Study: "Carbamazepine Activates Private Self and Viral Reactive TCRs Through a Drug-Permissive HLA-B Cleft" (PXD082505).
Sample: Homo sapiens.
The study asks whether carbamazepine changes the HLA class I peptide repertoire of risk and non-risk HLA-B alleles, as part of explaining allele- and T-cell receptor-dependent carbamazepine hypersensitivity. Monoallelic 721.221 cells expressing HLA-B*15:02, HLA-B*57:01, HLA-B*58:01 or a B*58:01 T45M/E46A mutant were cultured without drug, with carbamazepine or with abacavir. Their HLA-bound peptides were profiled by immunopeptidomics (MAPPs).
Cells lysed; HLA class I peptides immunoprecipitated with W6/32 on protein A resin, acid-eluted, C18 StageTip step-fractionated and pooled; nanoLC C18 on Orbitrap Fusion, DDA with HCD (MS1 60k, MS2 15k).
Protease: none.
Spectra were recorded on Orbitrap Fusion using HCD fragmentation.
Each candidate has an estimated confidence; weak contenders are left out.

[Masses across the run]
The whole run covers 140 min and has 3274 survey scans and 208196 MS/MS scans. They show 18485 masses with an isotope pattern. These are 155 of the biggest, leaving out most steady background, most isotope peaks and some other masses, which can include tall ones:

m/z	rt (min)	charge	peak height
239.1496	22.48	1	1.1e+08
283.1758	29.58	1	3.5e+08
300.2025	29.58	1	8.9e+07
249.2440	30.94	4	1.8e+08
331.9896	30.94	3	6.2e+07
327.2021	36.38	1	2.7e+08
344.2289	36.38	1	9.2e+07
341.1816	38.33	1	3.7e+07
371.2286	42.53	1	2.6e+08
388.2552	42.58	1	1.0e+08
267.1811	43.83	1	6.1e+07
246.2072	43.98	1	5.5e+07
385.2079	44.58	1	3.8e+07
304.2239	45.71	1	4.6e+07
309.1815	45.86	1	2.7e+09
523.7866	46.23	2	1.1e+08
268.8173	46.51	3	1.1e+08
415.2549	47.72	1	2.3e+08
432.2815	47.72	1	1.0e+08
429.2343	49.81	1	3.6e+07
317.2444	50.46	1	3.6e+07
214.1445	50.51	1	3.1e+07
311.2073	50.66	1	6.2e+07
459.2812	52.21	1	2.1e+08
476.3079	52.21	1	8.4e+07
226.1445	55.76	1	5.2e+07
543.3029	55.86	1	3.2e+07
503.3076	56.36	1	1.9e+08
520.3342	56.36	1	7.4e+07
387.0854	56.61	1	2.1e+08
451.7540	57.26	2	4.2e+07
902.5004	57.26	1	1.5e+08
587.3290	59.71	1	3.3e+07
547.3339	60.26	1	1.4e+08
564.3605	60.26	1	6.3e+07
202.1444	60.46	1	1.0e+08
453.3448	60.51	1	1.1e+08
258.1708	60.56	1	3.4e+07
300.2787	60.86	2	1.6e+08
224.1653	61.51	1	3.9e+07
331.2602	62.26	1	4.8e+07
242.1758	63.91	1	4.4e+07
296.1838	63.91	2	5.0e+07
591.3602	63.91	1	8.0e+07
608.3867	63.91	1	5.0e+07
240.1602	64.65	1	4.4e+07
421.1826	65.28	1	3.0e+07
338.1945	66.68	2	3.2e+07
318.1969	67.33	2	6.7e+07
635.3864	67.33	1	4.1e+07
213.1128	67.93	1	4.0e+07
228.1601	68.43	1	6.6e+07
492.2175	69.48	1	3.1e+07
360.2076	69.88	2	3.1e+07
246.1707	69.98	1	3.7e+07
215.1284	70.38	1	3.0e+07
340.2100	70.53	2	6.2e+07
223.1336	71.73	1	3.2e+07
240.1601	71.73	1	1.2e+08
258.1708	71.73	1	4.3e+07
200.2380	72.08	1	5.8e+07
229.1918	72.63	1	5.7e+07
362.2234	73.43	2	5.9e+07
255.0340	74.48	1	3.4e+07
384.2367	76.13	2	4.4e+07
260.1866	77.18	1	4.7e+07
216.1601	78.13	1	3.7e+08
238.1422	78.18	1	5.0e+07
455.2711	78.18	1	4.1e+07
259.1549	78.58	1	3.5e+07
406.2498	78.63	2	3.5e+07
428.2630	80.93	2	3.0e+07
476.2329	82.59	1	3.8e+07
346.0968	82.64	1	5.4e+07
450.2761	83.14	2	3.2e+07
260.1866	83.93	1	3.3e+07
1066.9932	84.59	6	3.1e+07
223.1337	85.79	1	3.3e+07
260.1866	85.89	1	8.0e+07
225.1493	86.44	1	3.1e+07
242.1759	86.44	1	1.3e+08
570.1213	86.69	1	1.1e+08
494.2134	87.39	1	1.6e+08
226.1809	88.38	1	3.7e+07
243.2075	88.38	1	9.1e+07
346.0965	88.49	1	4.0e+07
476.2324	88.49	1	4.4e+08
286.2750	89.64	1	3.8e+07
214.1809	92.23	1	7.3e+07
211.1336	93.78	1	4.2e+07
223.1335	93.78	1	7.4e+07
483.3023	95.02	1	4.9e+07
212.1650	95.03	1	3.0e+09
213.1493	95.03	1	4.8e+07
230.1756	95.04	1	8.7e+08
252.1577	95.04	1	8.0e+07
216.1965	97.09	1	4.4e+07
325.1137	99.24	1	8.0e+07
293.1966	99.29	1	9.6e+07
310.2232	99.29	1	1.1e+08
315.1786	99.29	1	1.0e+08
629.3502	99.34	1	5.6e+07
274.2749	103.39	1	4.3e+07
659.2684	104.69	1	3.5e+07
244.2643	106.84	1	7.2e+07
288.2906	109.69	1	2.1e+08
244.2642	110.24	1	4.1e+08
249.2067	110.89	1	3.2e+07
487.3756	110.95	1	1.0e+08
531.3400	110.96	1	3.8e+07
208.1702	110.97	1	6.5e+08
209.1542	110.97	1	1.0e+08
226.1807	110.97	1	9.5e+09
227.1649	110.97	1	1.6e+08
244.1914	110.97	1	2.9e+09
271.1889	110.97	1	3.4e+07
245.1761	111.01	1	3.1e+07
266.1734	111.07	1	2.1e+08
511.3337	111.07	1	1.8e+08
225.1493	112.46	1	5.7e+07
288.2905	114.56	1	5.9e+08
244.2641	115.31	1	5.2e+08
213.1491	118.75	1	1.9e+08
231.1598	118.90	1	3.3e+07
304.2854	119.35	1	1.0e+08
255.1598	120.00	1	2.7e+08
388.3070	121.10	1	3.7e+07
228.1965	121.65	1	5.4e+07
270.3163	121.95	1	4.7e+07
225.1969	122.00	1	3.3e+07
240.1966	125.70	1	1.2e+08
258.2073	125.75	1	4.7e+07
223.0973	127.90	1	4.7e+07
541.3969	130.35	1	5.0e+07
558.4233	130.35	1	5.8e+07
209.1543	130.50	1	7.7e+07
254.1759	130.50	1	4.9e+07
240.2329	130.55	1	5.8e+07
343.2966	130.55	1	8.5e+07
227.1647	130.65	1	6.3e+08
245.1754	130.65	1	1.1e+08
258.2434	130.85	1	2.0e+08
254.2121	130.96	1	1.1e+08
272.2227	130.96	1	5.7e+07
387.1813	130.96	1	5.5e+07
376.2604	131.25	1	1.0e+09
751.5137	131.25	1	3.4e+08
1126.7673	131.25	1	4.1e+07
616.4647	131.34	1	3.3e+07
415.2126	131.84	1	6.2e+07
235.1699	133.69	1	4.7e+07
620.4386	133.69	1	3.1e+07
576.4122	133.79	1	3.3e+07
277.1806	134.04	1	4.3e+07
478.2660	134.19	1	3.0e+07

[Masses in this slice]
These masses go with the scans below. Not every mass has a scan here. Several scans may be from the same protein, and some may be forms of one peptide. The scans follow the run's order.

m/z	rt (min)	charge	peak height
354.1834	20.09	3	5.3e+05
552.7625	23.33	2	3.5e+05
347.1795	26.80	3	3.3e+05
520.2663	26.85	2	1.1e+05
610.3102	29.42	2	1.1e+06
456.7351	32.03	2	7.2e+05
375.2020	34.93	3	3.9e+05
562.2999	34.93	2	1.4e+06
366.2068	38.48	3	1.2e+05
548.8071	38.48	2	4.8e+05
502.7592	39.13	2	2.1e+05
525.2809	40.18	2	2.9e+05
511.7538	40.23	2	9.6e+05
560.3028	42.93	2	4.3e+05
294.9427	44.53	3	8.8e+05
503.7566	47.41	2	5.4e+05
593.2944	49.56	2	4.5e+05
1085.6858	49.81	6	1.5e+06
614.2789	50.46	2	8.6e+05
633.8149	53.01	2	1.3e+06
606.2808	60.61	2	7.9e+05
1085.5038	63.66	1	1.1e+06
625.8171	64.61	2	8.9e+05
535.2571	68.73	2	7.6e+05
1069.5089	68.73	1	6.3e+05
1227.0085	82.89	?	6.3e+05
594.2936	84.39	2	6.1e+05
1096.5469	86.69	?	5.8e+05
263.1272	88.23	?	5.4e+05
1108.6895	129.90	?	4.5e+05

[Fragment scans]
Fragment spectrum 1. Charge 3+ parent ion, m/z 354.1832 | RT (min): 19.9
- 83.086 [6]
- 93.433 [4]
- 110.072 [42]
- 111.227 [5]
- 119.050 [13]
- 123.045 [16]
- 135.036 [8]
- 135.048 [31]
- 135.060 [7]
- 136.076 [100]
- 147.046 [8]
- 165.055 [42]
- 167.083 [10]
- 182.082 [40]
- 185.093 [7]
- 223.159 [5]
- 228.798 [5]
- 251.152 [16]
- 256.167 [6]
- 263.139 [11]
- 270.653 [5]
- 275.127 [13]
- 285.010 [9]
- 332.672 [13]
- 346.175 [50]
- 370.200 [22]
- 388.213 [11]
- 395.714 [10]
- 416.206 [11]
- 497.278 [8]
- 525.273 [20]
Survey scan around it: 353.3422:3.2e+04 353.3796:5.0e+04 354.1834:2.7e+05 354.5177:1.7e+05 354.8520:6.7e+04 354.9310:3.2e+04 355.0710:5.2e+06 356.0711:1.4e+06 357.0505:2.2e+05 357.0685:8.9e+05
ID: HLHHPSVAY, probable, 95%
Protein: Bromodomain adjacent to zinc finger domain protein 2A (BAZ2A, Q9UIF9)
What each peak is:
- 136.08: immonium Y
- 346.18: b6-H2O++
- 110.07: immonium H
- 182.08: y1
- 370.20: b3-H2O
- 525.27: b4
- 251.15: b2
- 275.13: HH internal
- 388.21: b3
- 263.14: b4++
- 395.71: b7-H2O++
- 167.08: PS-H2O internal
- 497.28: a4
- 185.09: PS internal
- 223.16: a2

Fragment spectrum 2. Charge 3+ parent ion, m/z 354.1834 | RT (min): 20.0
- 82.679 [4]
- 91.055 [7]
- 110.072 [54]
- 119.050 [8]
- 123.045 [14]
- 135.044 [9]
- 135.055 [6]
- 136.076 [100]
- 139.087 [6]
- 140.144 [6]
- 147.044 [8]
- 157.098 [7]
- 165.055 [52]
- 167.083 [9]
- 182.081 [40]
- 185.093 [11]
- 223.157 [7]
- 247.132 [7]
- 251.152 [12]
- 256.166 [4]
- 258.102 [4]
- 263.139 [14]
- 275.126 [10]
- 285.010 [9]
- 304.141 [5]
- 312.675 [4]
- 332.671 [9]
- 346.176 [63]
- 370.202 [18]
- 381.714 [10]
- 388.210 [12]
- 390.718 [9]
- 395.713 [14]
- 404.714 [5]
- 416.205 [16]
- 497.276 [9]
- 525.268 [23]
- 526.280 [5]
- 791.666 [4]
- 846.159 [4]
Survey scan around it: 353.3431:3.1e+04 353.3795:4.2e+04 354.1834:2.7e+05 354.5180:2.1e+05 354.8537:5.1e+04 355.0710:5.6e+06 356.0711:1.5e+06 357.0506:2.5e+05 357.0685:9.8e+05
The same precursor as scan 1 and at about the same time. Shared peaks include scan 1's b2, b3, b4, b4++ and y1.
ID: HLHHPSVAY, confident, 98%
Protein: Bromodomain adjacent to zinc finger domain protein 2A (BAZ2A, Q9UIF9)
What each peak is:
- 136.08: immonium Y
- 346.18: b6-H2O++
- 110.07: immonium H
- 182.08: y1
- 525.27: b4
- 370.20: b3-H2O
- 395.71: b7-H2O++
- 263.14: b4++
- 388.21: b3
- 251.15: b2
- 185.09: PS internal
- 275.13: HH internal
- 167.08: PS-H2O internal
- 497.28: a4
- 247.13: HH-CO internal
- 223.16: a2
- 157.10: PS-CO internal
- 404.71: b7++

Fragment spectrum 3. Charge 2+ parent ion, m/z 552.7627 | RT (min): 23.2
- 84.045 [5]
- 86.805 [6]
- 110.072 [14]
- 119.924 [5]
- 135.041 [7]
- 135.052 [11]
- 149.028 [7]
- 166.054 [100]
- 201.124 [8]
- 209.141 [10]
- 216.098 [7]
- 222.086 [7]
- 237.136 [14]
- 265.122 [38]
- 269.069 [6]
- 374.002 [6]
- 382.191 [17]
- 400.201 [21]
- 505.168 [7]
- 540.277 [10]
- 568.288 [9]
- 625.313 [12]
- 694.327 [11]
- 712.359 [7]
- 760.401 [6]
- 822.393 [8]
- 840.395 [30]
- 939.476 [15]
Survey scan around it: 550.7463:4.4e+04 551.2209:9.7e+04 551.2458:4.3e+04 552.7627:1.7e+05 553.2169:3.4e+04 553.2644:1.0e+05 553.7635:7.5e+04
ID: HVYPAGSQVM[Oxidation], confident, 99%
Protein: Eukaryotic translation initiation factor 4 gamma 1 (EIF4G1, Q04637)
What each peak is:
- 166.05: y1
- 265.12: y2
- 840.40: b8
- 400.20: b3
- 382.19: b3-H2O
- 939.48: b9
- 110.07: immonium H
- 237.14: b2
- 625.31: b6
- 694.33: b7-H2O
- 209.14: a2
- 540.28: PAGSQV internal
- 568.29: b5
- 201.12: y2-CH4SO
- 822.39: b8-H2O
- 216.10: SQ internal
- 84.05: immonium Q-NH3

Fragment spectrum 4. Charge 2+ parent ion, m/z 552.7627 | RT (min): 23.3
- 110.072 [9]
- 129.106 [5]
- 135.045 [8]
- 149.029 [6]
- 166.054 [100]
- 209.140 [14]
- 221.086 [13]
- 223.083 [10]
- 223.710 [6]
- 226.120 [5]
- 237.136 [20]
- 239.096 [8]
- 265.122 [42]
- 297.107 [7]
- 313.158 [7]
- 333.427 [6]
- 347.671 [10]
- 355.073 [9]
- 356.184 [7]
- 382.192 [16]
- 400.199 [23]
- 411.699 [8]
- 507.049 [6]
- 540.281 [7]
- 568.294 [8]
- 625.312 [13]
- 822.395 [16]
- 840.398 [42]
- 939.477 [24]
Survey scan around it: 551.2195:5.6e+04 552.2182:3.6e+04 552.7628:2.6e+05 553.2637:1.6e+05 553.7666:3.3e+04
The same precursor as scan 3 and at about the same time. The peaks in common include that scan's b2, b3, b5, b6, b8, b9, y1 and y2.
ID: HVYPAGSQVM[Oxidation], confident, 99%
Protein: Eukaryotic translation initiation factor 4 gamma 1 (EIF4G1, Q04637)
What each peak is:
- 166.05: y1
- 840.40: b8
- 265.12: y2
- 939.48: b9
- 400.20: b3
- 237.14: b2
- 382.19: b3-H2O
- 822.40: b8-H2O
- 209.14: a2
- 625.31: b6
- 347.67: b7-H2O++
- 110.07: immonium H
- 568.29: b5
- 411.70: b8-H2O++
- 540.28: PAGSQV internal
- 313.16: b6++
- 226.12: PAG internal

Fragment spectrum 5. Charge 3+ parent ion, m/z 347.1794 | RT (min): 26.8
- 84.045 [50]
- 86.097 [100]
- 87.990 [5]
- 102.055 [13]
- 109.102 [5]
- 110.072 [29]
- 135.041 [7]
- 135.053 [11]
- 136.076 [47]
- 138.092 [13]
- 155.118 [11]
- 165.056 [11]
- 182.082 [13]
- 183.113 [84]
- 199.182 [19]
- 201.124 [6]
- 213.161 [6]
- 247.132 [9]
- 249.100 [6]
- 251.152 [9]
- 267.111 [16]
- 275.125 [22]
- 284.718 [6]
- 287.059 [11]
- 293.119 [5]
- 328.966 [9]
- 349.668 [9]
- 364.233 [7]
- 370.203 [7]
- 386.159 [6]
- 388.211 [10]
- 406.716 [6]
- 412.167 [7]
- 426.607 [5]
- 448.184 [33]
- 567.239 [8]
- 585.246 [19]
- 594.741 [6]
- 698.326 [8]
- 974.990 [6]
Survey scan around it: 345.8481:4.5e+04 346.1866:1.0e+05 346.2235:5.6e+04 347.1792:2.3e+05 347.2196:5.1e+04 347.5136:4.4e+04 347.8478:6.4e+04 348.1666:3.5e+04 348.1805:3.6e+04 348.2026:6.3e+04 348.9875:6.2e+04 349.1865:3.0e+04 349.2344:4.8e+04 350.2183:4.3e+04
ID: EVILHHEY, probable, 90%
Protein: U5 small nuclear ribonucleoprotein 200 kDa helicase (SNRNP200, O75643)
What each peak is:
- 86.10: immonium L/I
- 84.05: immonium E-H2O
- 136.08: immonium Y
- 448.18: y3
- 110.07: immonium H
- 275.13: HH internal
- 585.25: y4
- 267.11: HE internal
- 182.08: y1
- 102.06: a1
- 388.21: LHH internal
- 251.15: LH internal
- 349.67: y5++
- 247.13: HH-CO internal
- 567.24: y4-H2O
- 698.33: y5
- 364.23: ILH internal
- 249.10: HE-H2O internal
- 213.16: VI internal
- 201.12: a2
- 293.12: y4++

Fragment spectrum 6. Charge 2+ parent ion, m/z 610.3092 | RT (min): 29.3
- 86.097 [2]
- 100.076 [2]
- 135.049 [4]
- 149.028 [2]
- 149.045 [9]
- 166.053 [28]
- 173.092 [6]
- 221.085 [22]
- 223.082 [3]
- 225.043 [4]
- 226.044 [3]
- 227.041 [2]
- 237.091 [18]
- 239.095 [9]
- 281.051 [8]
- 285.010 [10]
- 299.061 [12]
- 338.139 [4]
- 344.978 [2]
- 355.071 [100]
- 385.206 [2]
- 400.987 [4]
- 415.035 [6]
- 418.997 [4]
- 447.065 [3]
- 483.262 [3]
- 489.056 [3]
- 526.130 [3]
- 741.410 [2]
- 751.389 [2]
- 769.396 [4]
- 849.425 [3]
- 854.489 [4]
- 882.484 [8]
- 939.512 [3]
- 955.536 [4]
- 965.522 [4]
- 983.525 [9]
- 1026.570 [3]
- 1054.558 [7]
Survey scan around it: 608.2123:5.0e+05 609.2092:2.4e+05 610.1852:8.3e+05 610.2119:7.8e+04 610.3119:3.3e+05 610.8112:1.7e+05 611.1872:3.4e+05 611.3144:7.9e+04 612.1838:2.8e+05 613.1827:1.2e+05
ID: EQIRNQLTAM[Oxidation], confident, 99%
Protein: Eukaryotic translation initiation factor 3 subunit A (EIF3A, Q14152)
What each peak is:
- 166.05: y1
- 237.09: y2
- 983.53: b8
- 882.48: b7
- 1054.56: b9
- 173.09: y2-CH4SO
- 854.49: a7
- 769.40: b6
- 338.14: y3
- 965.52: b8-H2O
- 955.54: a8
- 1026.57: a9
- 483.26: b8-H2O++
- 849.43: y7
- 86.10: immonium L/I
- 751.39: b6-H2O
- 385.21: b6++

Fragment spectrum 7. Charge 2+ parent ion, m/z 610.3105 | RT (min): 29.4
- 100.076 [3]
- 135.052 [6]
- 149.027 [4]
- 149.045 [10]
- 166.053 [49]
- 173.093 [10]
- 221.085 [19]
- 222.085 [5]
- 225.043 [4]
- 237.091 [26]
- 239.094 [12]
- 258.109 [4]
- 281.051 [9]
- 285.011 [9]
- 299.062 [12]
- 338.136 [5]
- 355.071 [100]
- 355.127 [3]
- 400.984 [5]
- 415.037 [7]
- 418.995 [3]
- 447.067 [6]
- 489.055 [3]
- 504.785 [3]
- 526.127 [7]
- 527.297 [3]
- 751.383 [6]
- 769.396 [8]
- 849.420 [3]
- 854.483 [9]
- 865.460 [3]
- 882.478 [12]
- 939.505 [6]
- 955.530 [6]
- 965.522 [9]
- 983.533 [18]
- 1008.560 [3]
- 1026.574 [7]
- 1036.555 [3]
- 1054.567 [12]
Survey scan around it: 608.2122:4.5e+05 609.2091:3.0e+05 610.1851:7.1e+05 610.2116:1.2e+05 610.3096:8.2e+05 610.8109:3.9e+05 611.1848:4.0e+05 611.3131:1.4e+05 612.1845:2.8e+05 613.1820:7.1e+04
The same precursor as scan 6 and at about the same time. The peaks in common include that scan's b6, b7, b8, b9, y1, y2, y3 and y7.
ID: EQIRNQLTAM[Oxidation], confident, 99%
Protein: Eukaryotic translation initiation factor 3 subunit A (EIF3A, Q14152)
What each peak is:
- 166.05: y1
- 237.09: y2
- 983.53: b8
- 1054.57: b9
- 882.48: b7
- 173.09: y2-CH4SO
- 965.52: b8-H2O
- 854.48: a7
- 769.40: b6
- 1026.57: a9
- 751.38: b6-H2O
- 955.53: a8
- 338.14: y3
- 258.11: b2
- 1036.56: b9-H2O
- 849.42: y7
- 527.30: b4
- 865.46: b7-NH3

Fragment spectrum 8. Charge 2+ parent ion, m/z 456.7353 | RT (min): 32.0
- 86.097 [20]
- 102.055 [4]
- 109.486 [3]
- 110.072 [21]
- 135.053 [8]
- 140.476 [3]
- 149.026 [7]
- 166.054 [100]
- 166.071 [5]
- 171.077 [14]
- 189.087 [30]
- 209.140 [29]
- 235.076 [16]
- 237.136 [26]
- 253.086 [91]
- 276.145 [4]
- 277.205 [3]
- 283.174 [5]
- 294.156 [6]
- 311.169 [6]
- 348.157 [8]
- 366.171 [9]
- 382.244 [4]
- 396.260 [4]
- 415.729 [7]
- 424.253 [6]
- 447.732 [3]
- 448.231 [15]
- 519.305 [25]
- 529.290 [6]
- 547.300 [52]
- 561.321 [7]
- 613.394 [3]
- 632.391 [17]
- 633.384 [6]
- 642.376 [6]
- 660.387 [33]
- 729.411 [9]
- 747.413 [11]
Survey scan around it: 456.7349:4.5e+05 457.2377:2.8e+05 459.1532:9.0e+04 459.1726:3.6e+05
ID: HVGPGVLSM[Oxidation], confident, 99%
Protein: Peptidyl-prolyl cis-trans isomerase F, mitochondrial (PPIF, P30405)
What each peak is:
- 166.05: y1
- 253.09: y2
- 547.30: b6
- 660.39: b7
- 189.09: y2-CH4SO
- 209.14: a2
- 237.14: b2
- 519.31: a6
- 110.07: immonium H
- 86.10: immonium L/I
- 632.39: a7
- 235.08: y2-H2O
- 448.23: b5
- 747.41: b8
- 366.17: y3
- 729.41: b8-H2O
- 348.16: y3-H2O
- 294.16: b3
- 529.29: b6-H2O
- 642.38: b7-H2O
- 276.15: b3-H2O
- 102.06: y1-CH4SO
- 447.73: precursor-H2O++

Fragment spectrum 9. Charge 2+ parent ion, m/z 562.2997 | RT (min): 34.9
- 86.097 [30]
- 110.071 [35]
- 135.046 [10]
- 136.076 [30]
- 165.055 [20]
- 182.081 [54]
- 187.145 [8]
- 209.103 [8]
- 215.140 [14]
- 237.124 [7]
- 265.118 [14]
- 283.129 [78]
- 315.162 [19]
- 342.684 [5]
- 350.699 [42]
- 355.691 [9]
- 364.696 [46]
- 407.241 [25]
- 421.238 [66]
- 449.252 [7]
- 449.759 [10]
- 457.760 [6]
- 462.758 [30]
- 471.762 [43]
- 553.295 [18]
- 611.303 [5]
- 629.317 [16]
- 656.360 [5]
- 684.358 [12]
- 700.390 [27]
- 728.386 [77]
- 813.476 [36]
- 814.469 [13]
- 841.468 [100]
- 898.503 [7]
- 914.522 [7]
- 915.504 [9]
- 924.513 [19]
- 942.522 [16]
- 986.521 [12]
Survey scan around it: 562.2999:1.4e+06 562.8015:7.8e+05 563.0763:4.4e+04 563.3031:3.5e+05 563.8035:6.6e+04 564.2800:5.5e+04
ID: HARYTVLTY, confident, 99%
Protein: Proteasome activator complex subunit 4 (PSME4, Q14997)
What each peak is:
- 841.47: b7
- 283.13: y2
- 728.39: b6
- 421.24: b7++
- 182.08: y1
- 364.70: b6++
- 471.76: b8++
- 813.48: a7
- 110.07: immonium H
- 136.08: immonium Y
- 86.10: immonium L/I
- 462.76: b8-H2O++
- 700.39: a6
- 315.16: b5++
- 924.51: b8-H2O
- 553.30: precursor-H2O++
- 942.52: b8
- 629.32: b5
- 265.12: y2-H2O
- 215.14: LT internal
- 915.50: y7
- 355.69: b6-H2O++
- 187.15: LT-CO internal
- 209.10: b2
- 914.52: a8
- 611.30: b5-H2O

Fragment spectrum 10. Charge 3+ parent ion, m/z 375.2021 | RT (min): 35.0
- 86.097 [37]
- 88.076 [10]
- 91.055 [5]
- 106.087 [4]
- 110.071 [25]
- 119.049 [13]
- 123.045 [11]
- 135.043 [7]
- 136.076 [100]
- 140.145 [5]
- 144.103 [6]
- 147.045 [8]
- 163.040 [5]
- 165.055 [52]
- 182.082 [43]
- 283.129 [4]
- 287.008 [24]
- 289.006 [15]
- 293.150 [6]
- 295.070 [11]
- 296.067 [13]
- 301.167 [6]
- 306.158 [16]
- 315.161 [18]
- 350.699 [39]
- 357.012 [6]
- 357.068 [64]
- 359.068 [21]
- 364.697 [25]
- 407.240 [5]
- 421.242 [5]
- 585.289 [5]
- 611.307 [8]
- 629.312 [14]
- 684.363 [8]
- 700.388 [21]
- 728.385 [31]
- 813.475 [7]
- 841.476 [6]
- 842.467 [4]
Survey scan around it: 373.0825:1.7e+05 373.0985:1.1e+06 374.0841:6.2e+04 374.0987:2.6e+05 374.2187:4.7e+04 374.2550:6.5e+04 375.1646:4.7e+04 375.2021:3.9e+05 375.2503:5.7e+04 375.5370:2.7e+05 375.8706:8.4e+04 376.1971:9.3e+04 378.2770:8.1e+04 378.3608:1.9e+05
Same neutral mass as scan 9, at another charge and at about the same time. Recurring here: that scan's b5, b5++, b6, b6++, b7, b7++, y1 and y2.
ID: HARYTVLTY, probable, 95%
Protein: Proteasome activator complex subunit 4 (PSME4, Q14997)
What each peak is:
- 136.08: immonium Y
- 182.08: y1
- 86.10: immonium L/I
- 728.39: b6
- 110.07: immonium H
- 364.70: b6++
- 700.39: a6
- 315.16: b5++
- 306.16: b5-H2O++
- 629.31: b5
- 611.31: b5-H2O
- 813.48: a7
- 841.48: b7
- 421.24: b7++
- 283.13: y2

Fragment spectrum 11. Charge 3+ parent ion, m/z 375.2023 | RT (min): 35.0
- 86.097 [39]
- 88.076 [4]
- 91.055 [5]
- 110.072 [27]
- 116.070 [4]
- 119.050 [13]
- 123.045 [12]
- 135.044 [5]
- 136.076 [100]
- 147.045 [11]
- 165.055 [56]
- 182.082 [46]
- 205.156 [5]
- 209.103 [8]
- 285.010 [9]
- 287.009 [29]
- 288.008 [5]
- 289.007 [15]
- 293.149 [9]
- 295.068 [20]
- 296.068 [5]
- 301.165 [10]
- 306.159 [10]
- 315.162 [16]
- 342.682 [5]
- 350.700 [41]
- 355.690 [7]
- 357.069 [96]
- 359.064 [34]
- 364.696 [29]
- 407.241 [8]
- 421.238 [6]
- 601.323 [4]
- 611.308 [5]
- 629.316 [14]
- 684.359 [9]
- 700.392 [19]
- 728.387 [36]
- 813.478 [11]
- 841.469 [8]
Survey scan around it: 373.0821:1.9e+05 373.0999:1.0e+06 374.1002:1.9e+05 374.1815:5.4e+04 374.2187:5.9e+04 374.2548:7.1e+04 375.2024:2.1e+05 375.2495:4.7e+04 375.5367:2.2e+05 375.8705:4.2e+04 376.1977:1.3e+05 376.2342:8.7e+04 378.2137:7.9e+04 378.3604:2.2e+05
Same neutral mass as scan 9, in a different charge state and at about the same time. Recurring here: that scan's b2, b5, b5++, b6, b6++, b7, b7++ and y1.
ID: HARYTVLTY, confident, 98%
Protein: Proteasome activator complex subunit 4 (PSME4, Q14997)
What each peak is:
- 136.08: immonium Y
- 182.08: y1
- 86.10: immonium L/I
- 728.39: b6
- 364.70: b6++
- 110.07: immonium H
- 700.39: a6
- 315.16: b5++
- 629.32: b5
- 813.48: a7
- 306.16: b5-H2O++
- 841.47: b7
- 209.10: b2
- 355.69: b6-H2O++
- 421.24: b7++
- 611.31: b5-H2O
- 601.32: a5

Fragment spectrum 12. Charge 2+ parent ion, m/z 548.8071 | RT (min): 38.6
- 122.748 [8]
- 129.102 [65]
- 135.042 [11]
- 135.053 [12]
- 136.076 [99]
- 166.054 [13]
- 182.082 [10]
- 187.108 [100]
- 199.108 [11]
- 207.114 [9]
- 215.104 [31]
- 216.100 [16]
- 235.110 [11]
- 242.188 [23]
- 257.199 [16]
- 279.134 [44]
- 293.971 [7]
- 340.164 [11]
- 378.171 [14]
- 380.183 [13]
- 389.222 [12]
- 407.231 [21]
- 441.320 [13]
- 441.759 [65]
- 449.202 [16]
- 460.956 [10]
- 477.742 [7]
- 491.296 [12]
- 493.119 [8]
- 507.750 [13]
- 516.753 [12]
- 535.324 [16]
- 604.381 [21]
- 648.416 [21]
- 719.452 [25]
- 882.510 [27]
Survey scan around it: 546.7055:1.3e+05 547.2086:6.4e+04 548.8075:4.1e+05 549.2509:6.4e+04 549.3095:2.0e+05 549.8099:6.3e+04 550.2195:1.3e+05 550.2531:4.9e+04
ID: DVYALKKPY, confident, 99%
Protein: Ribosome production factor 2 homolog (RPF2, Q9H7B2)
What each peak is:
- 187.11: a2
- 136.08: immonium Y
- 441.76: y7++
- 279.13: y2
- 215.10: b2
- 882.51: y7
- 719.45: y6
- 242.19: LK internal
- 407.23: y3
- 648.42: y5
- 449.20: b4
- 257.20: KK internal
- 535.32: y4
- 378.17: b3
- 441.32: ALKK internal
- 389.22: y3-H2O
- 491.30: y8++
- 235.11: YA internal
- 182.08: y1
- 207.11: YA-CO internal

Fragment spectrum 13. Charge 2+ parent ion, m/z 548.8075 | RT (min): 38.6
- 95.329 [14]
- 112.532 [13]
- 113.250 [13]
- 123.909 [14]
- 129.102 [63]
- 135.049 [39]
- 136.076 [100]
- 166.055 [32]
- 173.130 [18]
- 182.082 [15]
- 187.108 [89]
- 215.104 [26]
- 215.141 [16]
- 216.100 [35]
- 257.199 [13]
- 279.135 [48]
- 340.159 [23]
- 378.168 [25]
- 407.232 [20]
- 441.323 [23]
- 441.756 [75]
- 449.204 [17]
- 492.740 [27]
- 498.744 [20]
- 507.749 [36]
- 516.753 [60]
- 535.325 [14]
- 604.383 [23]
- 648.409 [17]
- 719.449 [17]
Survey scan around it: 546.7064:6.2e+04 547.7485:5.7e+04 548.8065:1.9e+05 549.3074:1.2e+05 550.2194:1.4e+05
Same precursor as scan 12 and at about the same time. Recurring here: scan 12's b4, y1, y2, y3, y4, y5, y6 and y7++.
ID: DVYALKKPY, confident, 99%
Protein: Ribosome production factor 2 homolog (RPF2, Q9H7B2)
What each peak is:
- 136.08: immonium Y
- 187.11: a2
- 441.76: y7++
- 279.14: y2
- 215.10: b2
- 378.17: b3
- 441.32: ALKK internal
- 407.23: y3
- 449.20: b4
- 719.45: y6
- 648.41: y5
- 182.08: y1
- 535.33: y4
- 257.20: KK internal

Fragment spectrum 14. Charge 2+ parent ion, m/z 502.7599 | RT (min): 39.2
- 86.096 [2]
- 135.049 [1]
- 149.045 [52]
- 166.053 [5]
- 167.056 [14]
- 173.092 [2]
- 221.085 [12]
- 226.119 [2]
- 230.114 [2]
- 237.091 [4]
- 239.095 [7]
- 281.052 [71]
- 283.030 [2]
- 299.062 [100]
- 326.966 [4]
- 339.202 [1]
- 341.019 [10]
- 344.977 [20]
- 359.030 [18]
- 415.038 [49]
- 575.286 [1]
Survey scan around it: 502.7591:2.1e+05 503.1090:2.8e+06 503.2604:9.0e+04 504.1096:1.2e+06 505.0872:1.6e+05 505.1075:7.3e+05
ID: TQVTPQIAM[Oxidation], probable, 90%
Protein: Arginine/serine-rich coiled-coil protein 2 (RSRC2, Q7L4I2)
What each peak is:
- 166.05: y1
- 237.09: y2
- 86.10: immonium L/I
- 230.11: b2
- 173.09: y2-CH4SO
- 575.29: y5

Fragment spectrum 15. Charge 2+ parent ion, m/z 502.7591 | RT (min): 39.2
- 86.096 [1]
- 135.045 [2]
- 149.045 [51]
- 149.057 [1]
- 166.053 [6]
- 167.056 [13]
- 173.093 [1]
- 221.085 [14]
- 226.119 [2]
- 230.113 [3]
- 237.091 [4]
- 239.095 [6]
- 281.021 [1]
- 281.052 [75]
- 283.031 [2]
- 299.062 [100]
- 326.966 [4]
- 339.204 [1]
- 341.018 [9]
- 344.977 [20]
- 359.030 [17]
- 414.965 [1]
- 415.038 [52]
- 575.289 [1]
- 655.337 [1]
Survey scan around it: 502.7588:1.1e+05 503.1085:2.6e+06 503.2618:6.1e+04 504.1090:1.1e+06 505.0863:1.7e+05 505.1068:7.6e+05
Same precursor as scan 14 and at about the same time. Shared peaks include that scan's b2, y1, y2 and y5.
ID: TQVTPQIAM[Oxidation], probable, 90%
Protein: Arginine/serine-rich coiled-coil protein 2 (RSRC2, Q7L4I2)
What each peak is:
- 166.05: y1
- 237.09: y2
- 230.11: b2
- 86.10: immonium L/I
- 655.34: b6
- 173.09: y2-CH4SO
- 575.29: y5

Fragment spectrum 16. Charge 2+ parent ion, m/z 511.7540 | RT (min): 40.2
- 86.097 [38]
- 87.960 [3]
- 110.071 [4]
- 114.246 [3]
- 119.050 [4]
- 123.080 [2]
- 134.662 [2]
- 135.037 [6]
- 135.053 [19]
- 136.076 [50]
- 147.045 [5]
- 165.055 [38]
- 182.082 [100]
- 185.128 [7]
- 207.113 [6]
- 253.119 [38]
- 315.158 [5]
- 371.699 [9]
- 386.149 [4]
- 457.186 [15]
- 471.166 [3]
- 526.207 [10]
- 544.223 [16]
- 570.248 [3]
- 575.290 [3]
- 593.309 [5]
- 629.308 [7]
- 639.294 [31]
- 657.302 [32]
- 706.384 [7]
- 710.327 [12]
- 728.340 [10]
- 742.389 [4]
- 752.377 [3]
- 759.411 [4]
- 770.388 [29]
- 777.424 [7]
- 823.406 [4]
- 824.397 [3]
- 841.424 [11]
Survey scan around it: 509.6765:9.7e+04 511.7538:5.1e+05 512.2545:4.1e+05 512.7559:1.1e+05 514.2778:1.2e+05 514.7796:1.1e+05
ID: TM[Oxidation]HASILAY, confident, 98%
Protein: Exportin-1 (XPO1, O14980)
What each peak is:
- 182.08: y1
- 136.08: immonium Y
- 86.10: immonium L/I
- 253.12: y2
- 657.30: b6
- 639.29: b6-H2O
- 770.39: b7
- 544.22: b5
- 457.19: b4
- 841.42: b8
- 526.21: b5-H2O
- 777.42: b8-CH4SO
- 629.31: a6
- 185.13: LA internal
- 593.31: b6-CH4SO
- 386.15: b3
- 110.07: immonium H
- 823.41: b8-H2O
- 742.39: a7
- 752.38: b7-H2O

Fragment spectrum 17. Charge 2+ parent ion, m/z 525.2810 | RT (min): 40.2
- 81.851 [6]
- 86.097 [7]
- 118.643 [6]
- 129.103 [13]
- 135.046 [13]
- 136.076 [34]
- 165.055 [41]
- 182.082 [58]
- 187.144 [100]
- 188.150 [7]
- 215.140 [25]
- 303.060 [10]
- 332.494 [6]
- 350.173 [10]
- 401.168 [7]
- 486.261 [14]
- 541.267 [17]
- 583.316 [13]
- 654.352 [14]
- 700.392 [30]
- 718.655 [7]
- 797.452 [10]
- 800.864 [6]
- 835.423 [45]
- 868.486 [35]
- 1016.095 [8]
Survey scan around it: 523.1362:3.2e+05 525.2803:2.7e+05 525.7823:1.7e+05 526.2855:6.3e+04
ID: TLLKEDPAY, confident, 98%
Protein: SURP and G-patch domain-containing protein 2 (SUGP2, Q8IX01)
What each peak is:
- 187.14: a2
- 182.08: y1
- 835.42: y7
- 868.49: b8
- 136.08: immonium Y
- 700.39: b6
- 215.14: b2
- 486.26: LKED internal
- 797.45: b7
- 350.17: y3
- 86.10: immonium L/I
- 188.15: a2 M+1

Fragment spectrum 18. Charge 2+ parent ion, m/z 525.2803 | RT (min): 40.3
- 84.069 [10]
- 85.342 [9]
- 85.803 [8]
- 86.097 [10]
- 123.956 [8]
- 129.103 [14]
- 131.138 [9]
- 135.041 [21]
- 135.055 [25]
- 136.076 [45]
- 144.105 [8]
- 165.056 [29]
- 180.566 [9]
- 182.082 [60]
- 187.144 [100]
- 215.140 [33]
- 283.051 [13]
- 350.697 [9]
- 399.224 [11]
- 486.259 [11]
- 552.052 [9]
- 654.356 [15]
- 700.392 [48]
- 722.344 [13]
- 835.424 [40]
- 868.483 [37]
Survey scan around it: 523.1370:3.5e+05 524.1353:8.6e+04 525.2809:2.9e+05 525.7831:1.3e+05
The same precursor as scan 17 and at about the same time. Recurring here: that scan's b2, b6, b8, y1 and y7.
ID: TLLKEDPAY, confident, 99%
Protein: SURP and G-patch domain-containing protein 2 (SUGP2, Q8IX01)
What each peak is:
- 187.14: a2
- 182.08: y1
- 700.39: b6
- 136.08: immonium Y
- 835.42: y7
- 868.48: b8
- 215.14: b2
- 722.34: y6
- 486.26: LKED internal
- 399.22: b7++
- 86.10: immonium L/I
- 350.70: b6++

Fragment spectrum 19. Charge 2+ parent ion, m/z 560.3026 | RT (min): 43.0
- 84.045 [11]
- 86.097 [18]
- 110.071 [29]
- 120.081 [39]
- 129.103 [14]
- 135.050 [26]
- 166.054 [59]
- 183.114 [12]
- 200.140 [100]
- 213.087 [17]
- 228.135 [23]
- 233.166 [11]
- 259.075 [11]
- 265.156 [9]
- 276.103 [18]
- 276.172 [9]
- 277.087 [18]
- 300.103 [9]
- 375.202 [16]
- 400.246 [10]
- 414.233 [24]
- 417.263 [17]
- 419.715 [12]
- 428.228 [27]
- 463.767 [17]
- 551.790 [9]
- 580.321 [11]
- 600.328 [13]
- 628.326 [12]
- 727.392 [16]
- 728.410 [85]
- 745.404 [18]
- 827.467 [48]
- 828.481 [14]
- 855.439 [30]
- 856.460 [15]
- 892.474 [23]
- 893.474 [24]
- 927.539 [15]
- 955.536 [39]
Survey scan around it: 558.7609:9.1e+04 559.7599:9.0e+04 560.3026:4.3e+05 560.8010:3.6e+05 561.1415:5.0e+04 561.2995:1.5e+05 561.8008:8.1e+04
ID: NLFKTNHVF, likely, 80%
Protein: Acyl-CoA 6-desaturase (FADS2, O95864), if the peptide is right
What each peak is:
- 200.14: a2
- 120.08: immonium F
- 855.44: b7
- 110.07: immonium H
- 428.23: b7++
- 893.47: y7 M+1
- 228.14: b2
- 892.47: y7
- 745.40: y6
- 86.10: immonium L/I
- 727.39: y6-H2O
- 375.20: b3
- 419.72: b7-NH3++
- 265.16: y2
- 551.79: precursor-NH3++

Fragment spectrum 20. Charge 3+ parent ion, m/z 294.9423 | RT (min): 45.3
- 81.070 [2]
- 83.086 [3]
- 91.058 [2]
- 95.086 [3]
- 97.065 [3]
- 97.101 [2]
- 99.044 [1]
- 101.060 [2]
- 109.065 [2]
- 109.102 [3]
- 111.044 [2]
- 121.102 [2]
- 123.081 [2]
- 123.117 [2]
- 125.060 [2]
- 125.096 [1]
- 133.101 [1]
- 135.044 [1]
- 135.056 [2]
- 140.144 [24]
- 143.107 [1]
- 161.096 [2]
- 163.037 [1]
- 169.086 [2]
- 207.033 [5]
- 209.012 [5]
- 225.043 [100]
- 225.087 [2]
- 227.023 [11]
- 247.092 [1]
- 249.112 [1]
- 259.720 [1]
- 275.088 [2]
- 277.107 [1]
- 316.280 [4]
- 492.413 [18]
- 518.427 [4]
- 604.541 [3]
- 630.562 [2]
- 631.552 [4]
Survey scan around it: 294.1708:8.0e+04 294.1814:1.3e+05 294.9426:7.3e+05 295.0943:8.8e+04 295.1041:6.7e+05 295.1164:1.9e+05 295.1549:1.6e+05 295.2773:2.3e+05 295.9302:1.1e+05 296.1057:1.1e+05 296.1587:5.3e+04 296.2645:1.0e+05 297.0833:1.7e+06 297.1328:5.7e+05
ID: no reliable match

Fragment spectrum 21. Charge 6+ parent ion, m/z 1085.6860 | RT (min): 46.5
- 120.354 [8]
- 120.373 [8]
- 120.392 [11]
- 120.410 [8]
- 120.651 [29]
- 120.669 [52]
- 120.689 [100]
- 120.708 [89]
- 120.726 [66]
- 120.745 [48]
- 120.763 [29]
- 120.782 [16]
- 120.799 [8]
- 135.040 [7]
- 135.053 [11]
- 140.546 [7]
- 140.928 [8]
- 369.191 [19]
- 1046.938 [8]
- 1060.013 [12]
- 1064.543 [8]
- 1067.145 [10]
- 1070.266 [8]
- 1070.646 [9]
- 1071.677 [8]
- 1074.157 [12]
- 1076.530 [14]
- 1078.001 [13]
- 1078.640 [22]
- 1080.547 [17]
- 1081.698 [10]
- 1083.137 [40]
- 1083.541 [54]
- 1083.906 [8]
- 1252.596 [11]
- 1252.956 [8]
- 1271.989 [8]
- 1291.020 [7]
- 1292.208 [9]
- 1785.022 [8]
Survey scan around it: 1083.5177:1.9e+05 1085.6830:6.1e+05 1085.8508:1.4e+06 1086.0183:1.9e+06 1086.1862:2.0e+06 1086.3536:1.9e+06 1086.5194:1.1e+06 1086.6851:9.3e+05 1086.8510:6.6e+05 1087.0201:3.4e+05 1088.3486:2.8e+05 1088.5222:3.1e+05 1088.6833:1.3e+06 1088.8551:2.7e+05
ID: none found

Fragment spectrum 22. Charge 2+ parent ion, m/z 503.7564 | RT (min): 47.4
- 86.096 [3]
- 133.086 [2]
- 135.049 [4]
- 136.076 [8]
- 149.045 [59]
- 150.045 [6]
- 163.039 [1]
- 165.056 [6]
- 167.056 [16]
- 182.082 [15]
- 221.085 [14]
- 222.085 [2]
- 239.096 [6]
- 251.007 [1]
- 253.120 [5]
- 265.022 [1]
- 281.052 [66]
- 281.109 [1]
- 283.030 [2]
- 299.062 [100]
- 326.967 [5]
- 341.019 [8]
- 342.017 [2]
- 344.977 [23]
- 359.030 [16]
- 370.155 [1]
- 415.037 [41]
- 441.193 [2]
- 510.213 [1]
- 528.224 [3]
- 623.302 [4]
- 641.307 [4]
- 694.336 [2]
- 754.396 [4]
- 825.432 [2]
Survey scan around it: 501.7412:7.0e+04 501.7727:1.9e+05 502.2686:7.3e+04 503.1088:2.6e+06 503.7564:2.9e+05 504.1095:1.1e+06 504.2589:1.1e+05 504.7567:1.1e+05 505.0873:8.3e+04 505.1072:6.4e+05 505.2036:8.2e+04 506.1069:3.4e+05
Relative to scan 16, this peptide measures about 16.00 Da lighter. Shared peaks include scan 16's y1 and y2. Shifted by that mass: that scan's b3 to 370.16, b4 to 441.19, b5 to 528.22, b6 to 641.31, b7 to 754.40.
ID: TMHASILAY, probable, 90%
Protein: Exportin-1 (XPO1, O14980)
What each peak is:
- 182.08: y1
- 136.08: immonium Y
- 253.12: y2
- 623.30: b6-H2O
- 641.31: b6
- 754.40: b7
- 528.22: b5
- 86.10: immonium L/I
- 441.19: b4
- 825.43: b8
- 510.21: b5-H2O
- 370.16: b3

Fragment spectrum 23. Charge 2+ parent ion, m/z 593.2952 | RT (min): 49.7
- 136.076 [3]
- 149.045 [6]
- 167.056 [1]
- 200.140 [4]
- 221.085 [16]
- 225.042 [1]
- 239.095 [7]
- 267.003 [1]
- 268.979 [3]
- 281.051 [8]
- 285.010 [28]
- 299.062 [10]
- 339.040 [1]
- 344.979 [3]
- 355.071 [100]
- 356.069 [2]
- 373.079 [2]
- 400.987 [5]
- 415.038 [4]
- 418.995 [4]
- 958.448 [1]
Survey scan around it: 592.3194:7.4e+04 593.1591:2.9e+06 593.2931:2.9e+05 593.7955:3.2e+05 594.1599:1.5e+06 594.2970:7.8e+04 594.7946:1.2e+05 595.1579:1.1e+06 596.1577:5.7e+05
ID: NIYKEIENY, possible, 60%
Protein: Gamma-soluble NSF attachment protein (NAPG, Q99747), if the peptide is right
What each peak is:
- 200.14: a2
- 136.08: immonium Y
- 958.45: y7

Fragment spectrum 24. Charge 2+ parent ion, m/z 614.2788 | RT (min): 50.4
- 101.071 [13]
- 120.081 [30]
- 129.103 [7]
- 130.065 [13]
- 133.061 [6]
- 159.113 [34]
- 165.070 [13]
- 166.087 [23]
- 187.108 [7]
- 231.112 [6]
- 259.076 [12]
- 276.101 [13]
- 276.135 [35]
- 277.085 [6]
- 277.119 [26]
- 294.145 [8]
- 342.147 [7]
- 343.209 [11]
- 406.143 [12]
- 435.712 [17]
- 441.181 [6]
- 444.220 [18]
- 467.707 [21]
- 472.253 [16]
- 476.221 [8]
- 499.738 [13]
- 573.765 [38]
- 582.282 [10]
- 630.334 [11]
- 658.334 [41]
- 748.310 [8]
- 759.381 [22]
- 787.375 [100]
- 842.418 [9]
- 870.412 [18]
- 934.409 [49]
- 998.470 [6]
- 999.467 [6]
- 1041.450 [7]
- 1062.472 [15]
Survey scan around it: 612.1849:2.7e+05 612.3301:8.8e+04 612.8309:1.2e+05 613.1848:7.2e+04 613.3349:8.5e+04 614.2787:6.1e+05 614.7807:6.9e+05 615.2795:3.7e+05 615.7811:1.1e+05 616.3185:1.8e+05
ID: SVREWEM[Oxidation]QF, confident, 99%
Protein: Membrane-associated progesterone receptor component 2 (PGRMC2, O15173)
What each peak is:
- 787.38: b6
- 934.41: b7
- 658.33: b5
- 276.14: y2-H2O
- 159.11: a2
- 120.08: immonium F
- 277.12: y2-NH3
- 166.09: y1
- 759.38: a6
- 467.71: b7++
- 870.41: b7-CH4SO
- 472.25: b4
- 1062.47: b8
- 101.07: immonium Q
- 276.10: M[Oxidation]Q internal
- 259.08: EM[Oxidation]-H2O internal
- 343.21: b3
- 630.33: a5
- 582.28: precursor-CH4SO++
- 294.15: y2
- 187.11: b2
- 1041.45: y7
- 999.47: b8-CH4SO M+1
- 277.09: EM[Oxidation] internal
- 441.18: y3
- 998.47: b8-CH4SO

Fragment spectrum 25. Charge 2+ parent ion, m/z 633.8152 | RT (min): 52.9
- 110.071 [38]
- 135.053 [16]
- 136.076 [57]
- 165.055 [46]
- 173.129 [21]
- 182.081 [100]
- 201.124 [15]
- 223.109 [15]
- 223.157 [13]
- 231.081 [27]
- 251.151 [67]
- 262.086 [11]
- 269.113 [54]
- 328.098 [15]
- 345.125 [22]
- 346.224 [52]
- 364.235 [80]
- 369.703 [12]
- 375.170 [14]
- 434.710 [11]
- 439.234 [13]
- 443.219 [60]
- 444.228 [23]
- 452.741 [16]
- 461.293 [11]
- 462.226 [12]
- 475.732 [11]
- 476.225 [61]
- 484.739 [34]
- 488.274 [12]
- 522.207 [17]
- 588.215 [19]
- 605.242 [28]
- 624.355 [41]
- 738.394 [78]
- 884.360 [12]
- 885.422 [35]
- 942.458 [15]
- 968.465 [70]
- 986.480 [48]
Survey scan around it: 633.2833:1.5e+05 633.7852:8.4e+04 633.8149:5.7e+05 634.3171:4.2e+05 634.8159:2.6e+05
ID: HLLPYNM[Oxidation]TVY, confident, 99%
Protein: E3 ubiquitin-protein ligase TRIP12 (TRIP12, Q14669)
What each peak is:
- 182.08: y1
- 364.24: b3
- 738.39: b6
- 968.47: b8-H2O
- 251.15: b2
- 443.22: b7++
- 136.08: immonium Y
- 346.22: b3-H2O
- 986.48: b8
- 624.36: b5
- 110.07: immonium H
- 484.74: b8-H2O++
- 173.13: TV-CO internal
- 522.21: PYNM[Oxidation] internal
- 201.12: TV internal
- 375.17: PYN internal
- 223.16: a2
- 369.70: b6++
- 434.71: b7-NH3++
- 262.09: NM[Oxidation] internal
- 461.29: b4

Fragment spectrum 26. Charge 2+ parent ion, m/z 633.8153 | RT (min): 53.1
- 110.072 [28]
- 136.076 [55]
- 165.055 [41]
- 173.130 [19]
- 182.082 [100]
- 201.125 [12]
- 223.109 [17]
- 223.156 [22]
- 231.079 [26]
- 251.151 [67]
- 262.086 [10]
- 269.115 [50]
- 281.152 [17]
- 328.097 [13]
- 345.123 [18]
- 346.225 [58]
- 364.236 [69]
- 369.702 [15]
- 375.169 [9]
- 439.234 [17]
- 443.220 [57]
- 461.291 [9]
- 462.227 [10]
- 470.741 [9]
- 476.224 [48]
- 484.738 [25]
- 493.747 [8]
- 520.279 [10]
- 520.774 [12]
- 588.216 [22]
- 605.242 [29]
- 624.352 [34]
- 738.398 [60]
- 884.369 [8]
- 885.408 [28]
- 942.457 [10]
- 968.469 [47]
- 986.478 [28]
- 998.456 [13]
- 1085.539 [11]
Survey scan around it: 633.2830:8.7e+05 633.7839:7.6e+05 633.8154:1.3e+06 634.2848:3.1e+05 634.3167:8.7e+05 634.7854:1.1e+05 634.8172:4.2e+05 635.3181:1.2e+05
The same precursor as scan 25 and at about the same time. Recurring here: scan 25's b3, b4, b5, b6, b6++, b7++, b8 and y1.
ID: HLLPYNM[Oxidation]TVY, confident, 99%
Protein: E3 ubiquitin-protein ligase TRIP12 (TRIP12, Q14669)
What each peak is:
- 182.08: y1
- 364.24: b3
- 251.15: b2
- 738.40: b6
- 346.23: b3-H2O
- 443.22: b7++
- 136.08: immonium Y
- 968.47: b8-H2O
- 624.35: b5
- 110.07: immonium H
- 986.48: b8
- 484.74: b8-H2O++
- 223.16: a2
- 173.13: TV-CO internal
- 281.15: y2
- 369.70: b6++
- 201.13: TV internal
- 1085.54: b9
- 262.09: NM[Oxidation] internal
- 375.17: PYN internal
- 461.29: b4
- 493.75: b8++

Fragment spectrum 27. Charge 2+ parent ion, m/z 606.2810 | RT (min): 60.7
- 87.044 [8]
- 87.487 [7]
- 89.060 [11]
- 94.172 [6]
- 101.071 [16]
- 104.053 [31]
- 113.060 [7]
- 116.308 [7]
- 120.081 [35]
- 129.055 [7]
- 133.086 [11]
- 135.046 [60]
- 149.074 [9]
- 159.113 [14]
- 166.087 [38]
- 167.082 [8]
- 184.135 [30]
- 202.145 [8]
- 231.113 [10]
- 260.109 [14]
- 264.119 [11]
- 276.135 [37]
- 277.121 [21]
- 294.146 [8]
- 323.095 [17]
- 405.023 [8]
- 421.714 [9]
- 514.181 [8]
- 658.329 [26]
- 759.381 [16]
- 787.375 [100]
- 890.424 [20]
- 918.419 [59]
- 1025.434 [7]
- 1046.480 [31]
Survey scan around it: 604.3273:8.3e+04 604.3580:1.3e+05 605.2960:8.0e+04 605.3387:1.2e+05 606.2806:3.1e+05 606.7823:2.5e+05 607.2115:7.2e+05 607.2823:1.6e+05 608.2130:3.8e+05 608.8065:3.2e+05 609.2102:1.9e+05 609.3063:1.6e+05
Relative to scan 24, the neutral mass is about 16.00 Da lighter. Shared peaks include scan 24's b5, b6, y1 and y2. Shifted by that mass: that scan's b7 to 918.42, b8 to 1046.48, y7 to 1025.43.
ID: SVREWEMQF, confident, 99%
Protein: Membrane-associated progesterone receptor component 2 (PGRMC2, O15173)
What each peak is:
- 787.38: b6
- 918.42: b7
- 166.09: y1
- 276.14: y2-H2O
- 120.08: immonium F
- 104.05: immonium M
- 1046.48: b8
- 658.33: b5
- 277.12: y2-NH3
- 890.42: a7
- 759.38: a6
- 101.07: immonium Q
- 260.11: MQ internal
- 159.11: a2
- 294.15: y2
- 1025.43: y7

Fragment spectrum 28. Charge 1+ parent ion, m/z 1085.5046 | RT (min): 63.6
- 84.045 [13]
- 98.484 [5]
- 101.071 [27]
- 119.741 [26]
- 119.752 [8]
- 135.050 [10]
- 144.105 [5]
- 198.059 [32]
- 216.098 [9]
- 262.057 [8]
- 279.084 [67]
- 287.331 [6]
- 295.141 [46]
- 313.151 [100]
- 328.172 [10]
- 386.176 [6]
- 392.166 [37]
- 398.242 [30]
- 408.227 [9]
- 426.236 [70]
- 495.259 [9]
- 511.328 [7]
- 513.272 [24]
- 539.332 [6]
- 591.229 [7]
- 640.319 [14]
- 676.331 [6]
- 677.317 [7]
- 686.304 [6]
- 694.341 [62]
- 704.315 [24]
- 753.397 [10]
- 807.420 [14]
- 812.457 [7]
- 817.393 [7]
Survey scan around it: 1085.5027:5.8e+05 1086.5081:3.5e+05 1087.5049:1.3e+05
ID: MM[Oxidation]IPSQISY, likely, 70% / M[Oxidation]MIPSQISY, unlikely, 25%
Protein: Eukaryotic translation initiation factor 4 gamma 1 (EIF4G1, Q04637)
What each peak is (best match):
- 313.15: PSQ internal
- 426.24: IPSQ internal
- 279.08: b2
- 694.34: y6
- 295.14: PSQ-H2O internal
- 392.17: b3
- 101.07: immonium Q
- 704.32: b6
- 807.42: y7
- 84.05: immonium Q-NH3
- 753.40: b7-CH4SO
- 677.32: y6-NH3
- 817.39: b7
- 686.30: b6-H2O
- 676.33: y6-H2O

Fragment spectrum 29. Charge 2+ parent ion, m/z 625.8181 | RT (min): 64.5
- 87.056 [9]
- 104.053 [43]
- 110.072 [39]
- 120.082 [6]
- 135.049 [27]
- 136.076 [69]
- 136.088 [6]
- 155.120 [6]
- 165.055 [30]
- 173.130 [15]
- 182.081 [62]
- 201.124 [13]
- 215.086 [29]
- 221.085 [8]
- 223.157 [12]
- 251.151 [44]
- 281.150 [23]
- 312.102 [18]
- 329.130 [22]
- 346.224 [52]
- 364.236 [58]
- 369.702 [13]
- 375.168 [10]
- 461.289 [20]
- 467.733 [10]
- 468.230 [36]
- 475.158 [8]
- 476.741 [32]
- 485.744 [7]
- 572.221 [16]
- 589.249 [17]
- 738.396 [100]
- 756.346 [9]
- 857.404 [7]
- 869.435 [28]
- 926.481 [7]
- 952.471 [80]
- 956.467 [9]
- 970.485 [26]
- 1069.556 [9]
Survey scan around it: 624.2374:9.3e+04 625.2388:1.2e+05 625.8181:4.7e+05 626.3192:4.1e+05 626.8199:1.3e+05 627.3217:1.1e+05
Relative to scan 25, the neutral mass is about 15.99 Da lighter. Shared peaks include scan 25's b2, b3, b4, b6, b6++ and y1. Shifted by that mass: that scan's b8 to 970.49.
ID: HLLPYNMTVY, confident, 99%
Protein: E3 ubiquitin-protein ligase TRIP12 (TRIP12, Q14669)
What each peak is:
- 738.40: b6
- 952.47: b8-H2O
- 136.08: immonium Y
- 182.08: y1
- 364.24: b3
- 346.22: b3-H2O
- 251.15: b2
- 104.05: immonium M
- 110.07: immonium H
- 476.74: b8-H2O++
- 869.44: b7
- 970.49: b8
- 281.15: y2
- 461.29: b4
- 173.13: TV-CO internal
- 201.12: TV internal
- 369.70: b6++
- 223.16: a2
- 375.17: PYN internal
- 87.06: immonium N
- 1069.56: b9
- 485.74: b8++

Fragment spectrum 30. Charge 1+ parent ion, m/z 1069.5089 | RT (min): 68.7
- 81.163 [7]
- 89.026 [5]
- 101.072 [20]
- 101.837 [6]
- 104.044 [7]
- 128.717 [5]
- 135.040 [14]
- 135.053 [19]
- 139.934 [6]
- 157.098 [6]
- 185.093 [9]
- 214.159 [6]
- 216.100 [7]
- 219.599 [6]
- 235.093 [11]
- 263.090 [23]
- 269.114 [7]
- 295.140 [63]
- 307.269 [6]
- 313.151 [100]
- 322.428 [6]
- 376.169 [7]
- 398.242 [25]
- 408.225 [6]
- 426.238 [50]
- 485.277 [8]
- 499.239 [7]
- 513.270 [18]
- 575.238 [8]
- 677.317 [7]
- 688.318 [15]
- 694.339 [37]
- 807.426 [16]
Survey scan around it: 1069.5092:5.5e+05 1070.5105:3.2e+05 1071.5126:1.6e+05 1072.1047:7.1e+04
ID: MMIPSQISY, confident, 98%
Protein: Eukaryotic translation initiation factor 4 gamma 1 (EIF4G1, Q04637)
What each peak is:
- 313.15: PSQ internal
- 295.14: PSQ-H2O internal
- 426.24: IPSQ internal
- 694.34: y6
- 263.09: b2
- 101.07: immonium Q
- 513.27: PSQIS internal
- 807.43: y7
- 688.32: b6
- 235.09: a2
- 376.17: b3
- 269.11: y2
- 677.32: y6-NH3

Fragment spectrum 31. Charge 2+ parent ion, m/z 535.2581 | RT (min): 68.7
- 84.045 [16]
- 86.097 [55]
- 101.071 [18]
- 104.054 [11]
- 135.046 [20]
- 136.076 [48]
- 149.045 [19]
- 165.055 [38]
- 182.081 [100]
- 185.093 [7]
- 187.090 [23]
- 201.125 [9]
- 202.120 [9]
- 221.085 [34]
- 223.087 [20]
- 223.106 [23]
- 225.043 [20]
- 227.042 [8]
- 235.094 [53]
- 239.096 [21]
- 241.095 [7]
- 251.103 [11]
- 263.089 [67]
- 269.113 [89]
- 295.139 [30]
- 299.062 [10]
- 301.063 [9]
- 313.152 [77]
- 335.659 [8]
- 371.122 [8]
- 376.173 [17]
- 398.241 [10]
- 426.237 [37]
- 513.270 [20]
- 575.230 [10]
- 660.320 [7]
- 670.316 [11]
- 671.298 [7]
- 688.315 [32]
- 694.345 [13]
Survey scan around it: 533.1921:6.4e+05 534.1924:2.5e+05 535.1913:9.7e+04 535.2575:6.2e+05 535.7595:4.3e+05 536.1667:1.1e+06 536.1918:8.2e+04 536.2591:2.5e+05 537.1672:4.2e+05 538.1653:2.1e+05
The same neutral mass as scan 30, at another charge and at about the same time. Shared peaks include that scan's b2, b3, b6, y2 and y6.
ID: MMIPSQISY, confident, 98%
Protein: Eukaryotic translation initiation factor 4 gamma 1 (EIF4G1, Q04637)
What each peak is:
- 182.08: y1
- 269.11: y2
- 313.15: PSQ internal
- 263.09: b2
- 86.10: immonium L/I
- 235.09: a2
- 136.08: immonium Y
- 426.24: IPSQ internal
- 688.32: b6
- 295.14: PSQ-H2O internal
- 513.27: PSQIS internal
- 101.07: immonium Q
- 376.17: b3
- 84.05: immonium Q-NH3
- 694.35: y6
- 251.10: y2-H2O
- 104.05: immonium M
- 201.13: IS internal
- 660.32: a6
- 185.09: PS internal

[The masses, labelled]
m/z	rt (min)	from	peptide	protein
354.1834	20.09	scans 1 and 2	HLHHPSVAY	BAZ2A
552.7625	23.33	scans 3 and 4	HVYPAGSQVM[Oxidation]	EIF4G1
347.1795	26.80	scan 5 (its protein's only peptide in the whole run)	EVILHHEY	SNRNP200 (rests on one peptide)
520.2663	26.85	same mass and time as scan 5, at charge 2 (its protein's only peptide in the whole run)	EVILHHEY	SNRNP200 (rests on one peptide)
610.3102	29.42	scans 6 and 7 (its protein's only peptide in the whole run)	EQIRNQLTAM[Oxidation]	EIF3A (rests on one peptide)
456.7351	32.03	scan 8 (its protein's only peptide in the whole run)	HVGPGVLSM[Oxidation]	PPIF (rests on one peptide)
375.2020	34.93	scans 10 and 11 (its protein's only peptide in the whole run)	HARYTVLTY	PSME4 (rests on one peptide)
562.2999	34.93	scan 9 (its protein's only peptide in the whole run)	HARYTVLTY	PSME4 (rests on one peptide)
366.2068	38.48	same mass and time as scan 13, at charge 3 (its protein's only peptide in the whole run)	DVYALKKPY	RPF2 (rests on one peptide)
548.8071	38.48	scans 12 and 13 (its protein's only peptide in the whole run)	DVYALKKPY	RPF2 (rests on one peptide)
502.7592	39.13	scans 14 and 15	TQVTPQIAM[Oxidation]	RSRC2
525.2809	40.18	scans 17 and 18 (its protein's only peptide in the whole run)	TLLKEDPAY	SUGP2 (rests on one peptide)
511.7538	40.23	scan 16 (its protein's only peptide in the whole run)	TM[Oxidation]HASILAY	XPO1 (rests on one peptide)
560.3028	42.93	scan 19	NLFKTNHVF (uncertain)	FADS2, if the peptide is right
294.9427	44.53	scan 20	unassigned	-
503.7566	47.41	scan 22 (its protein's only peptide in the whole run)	TMHASILAY	XPO1 (rests on one peptide)
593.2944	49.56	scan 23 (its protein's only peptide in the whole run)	NIYKEIENY (uncertain)	NAPG, if the peptide is right (rests on one peptide)
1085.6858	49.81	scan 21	unassigned	-
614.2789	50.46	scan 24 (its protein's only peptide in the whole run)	SVREWEM[Oxidation]QF	PGRMC2 (rests on one peptide)
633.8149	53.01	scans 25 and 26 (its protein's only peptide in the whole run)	HLLPYNM[Oxidation]TVY	TRIP12 (rests on one peptide)
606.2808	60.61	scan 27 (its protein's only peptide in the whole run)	SVREWEMQF	PGRMC2 (rests on one peptide)
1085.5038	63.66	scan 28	MM[Oxidation]IPSQISY (site uncertain)	EIF4G1
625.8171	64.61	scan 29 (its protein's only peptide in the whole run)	HLLPYNMTVY	TRIP12 (rests on one peptide)
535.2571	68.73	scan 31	MMIPSQISY	EIF4G1
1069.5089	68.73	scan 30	MMIPSQISY	EIF4G1
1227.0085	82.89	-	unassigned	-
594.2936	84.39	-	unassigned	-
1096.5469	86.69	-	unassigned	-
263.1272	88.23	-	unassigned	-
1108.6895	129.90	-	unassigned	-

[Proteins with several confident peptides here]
- Scans 3, 4, 28, 30 and 31: 2 peptides of Eukaryotic translation initiation factor 4 gamma 1 (EIF4G1, Q04637). These scans cover residues 79-96 of its 1599 residues.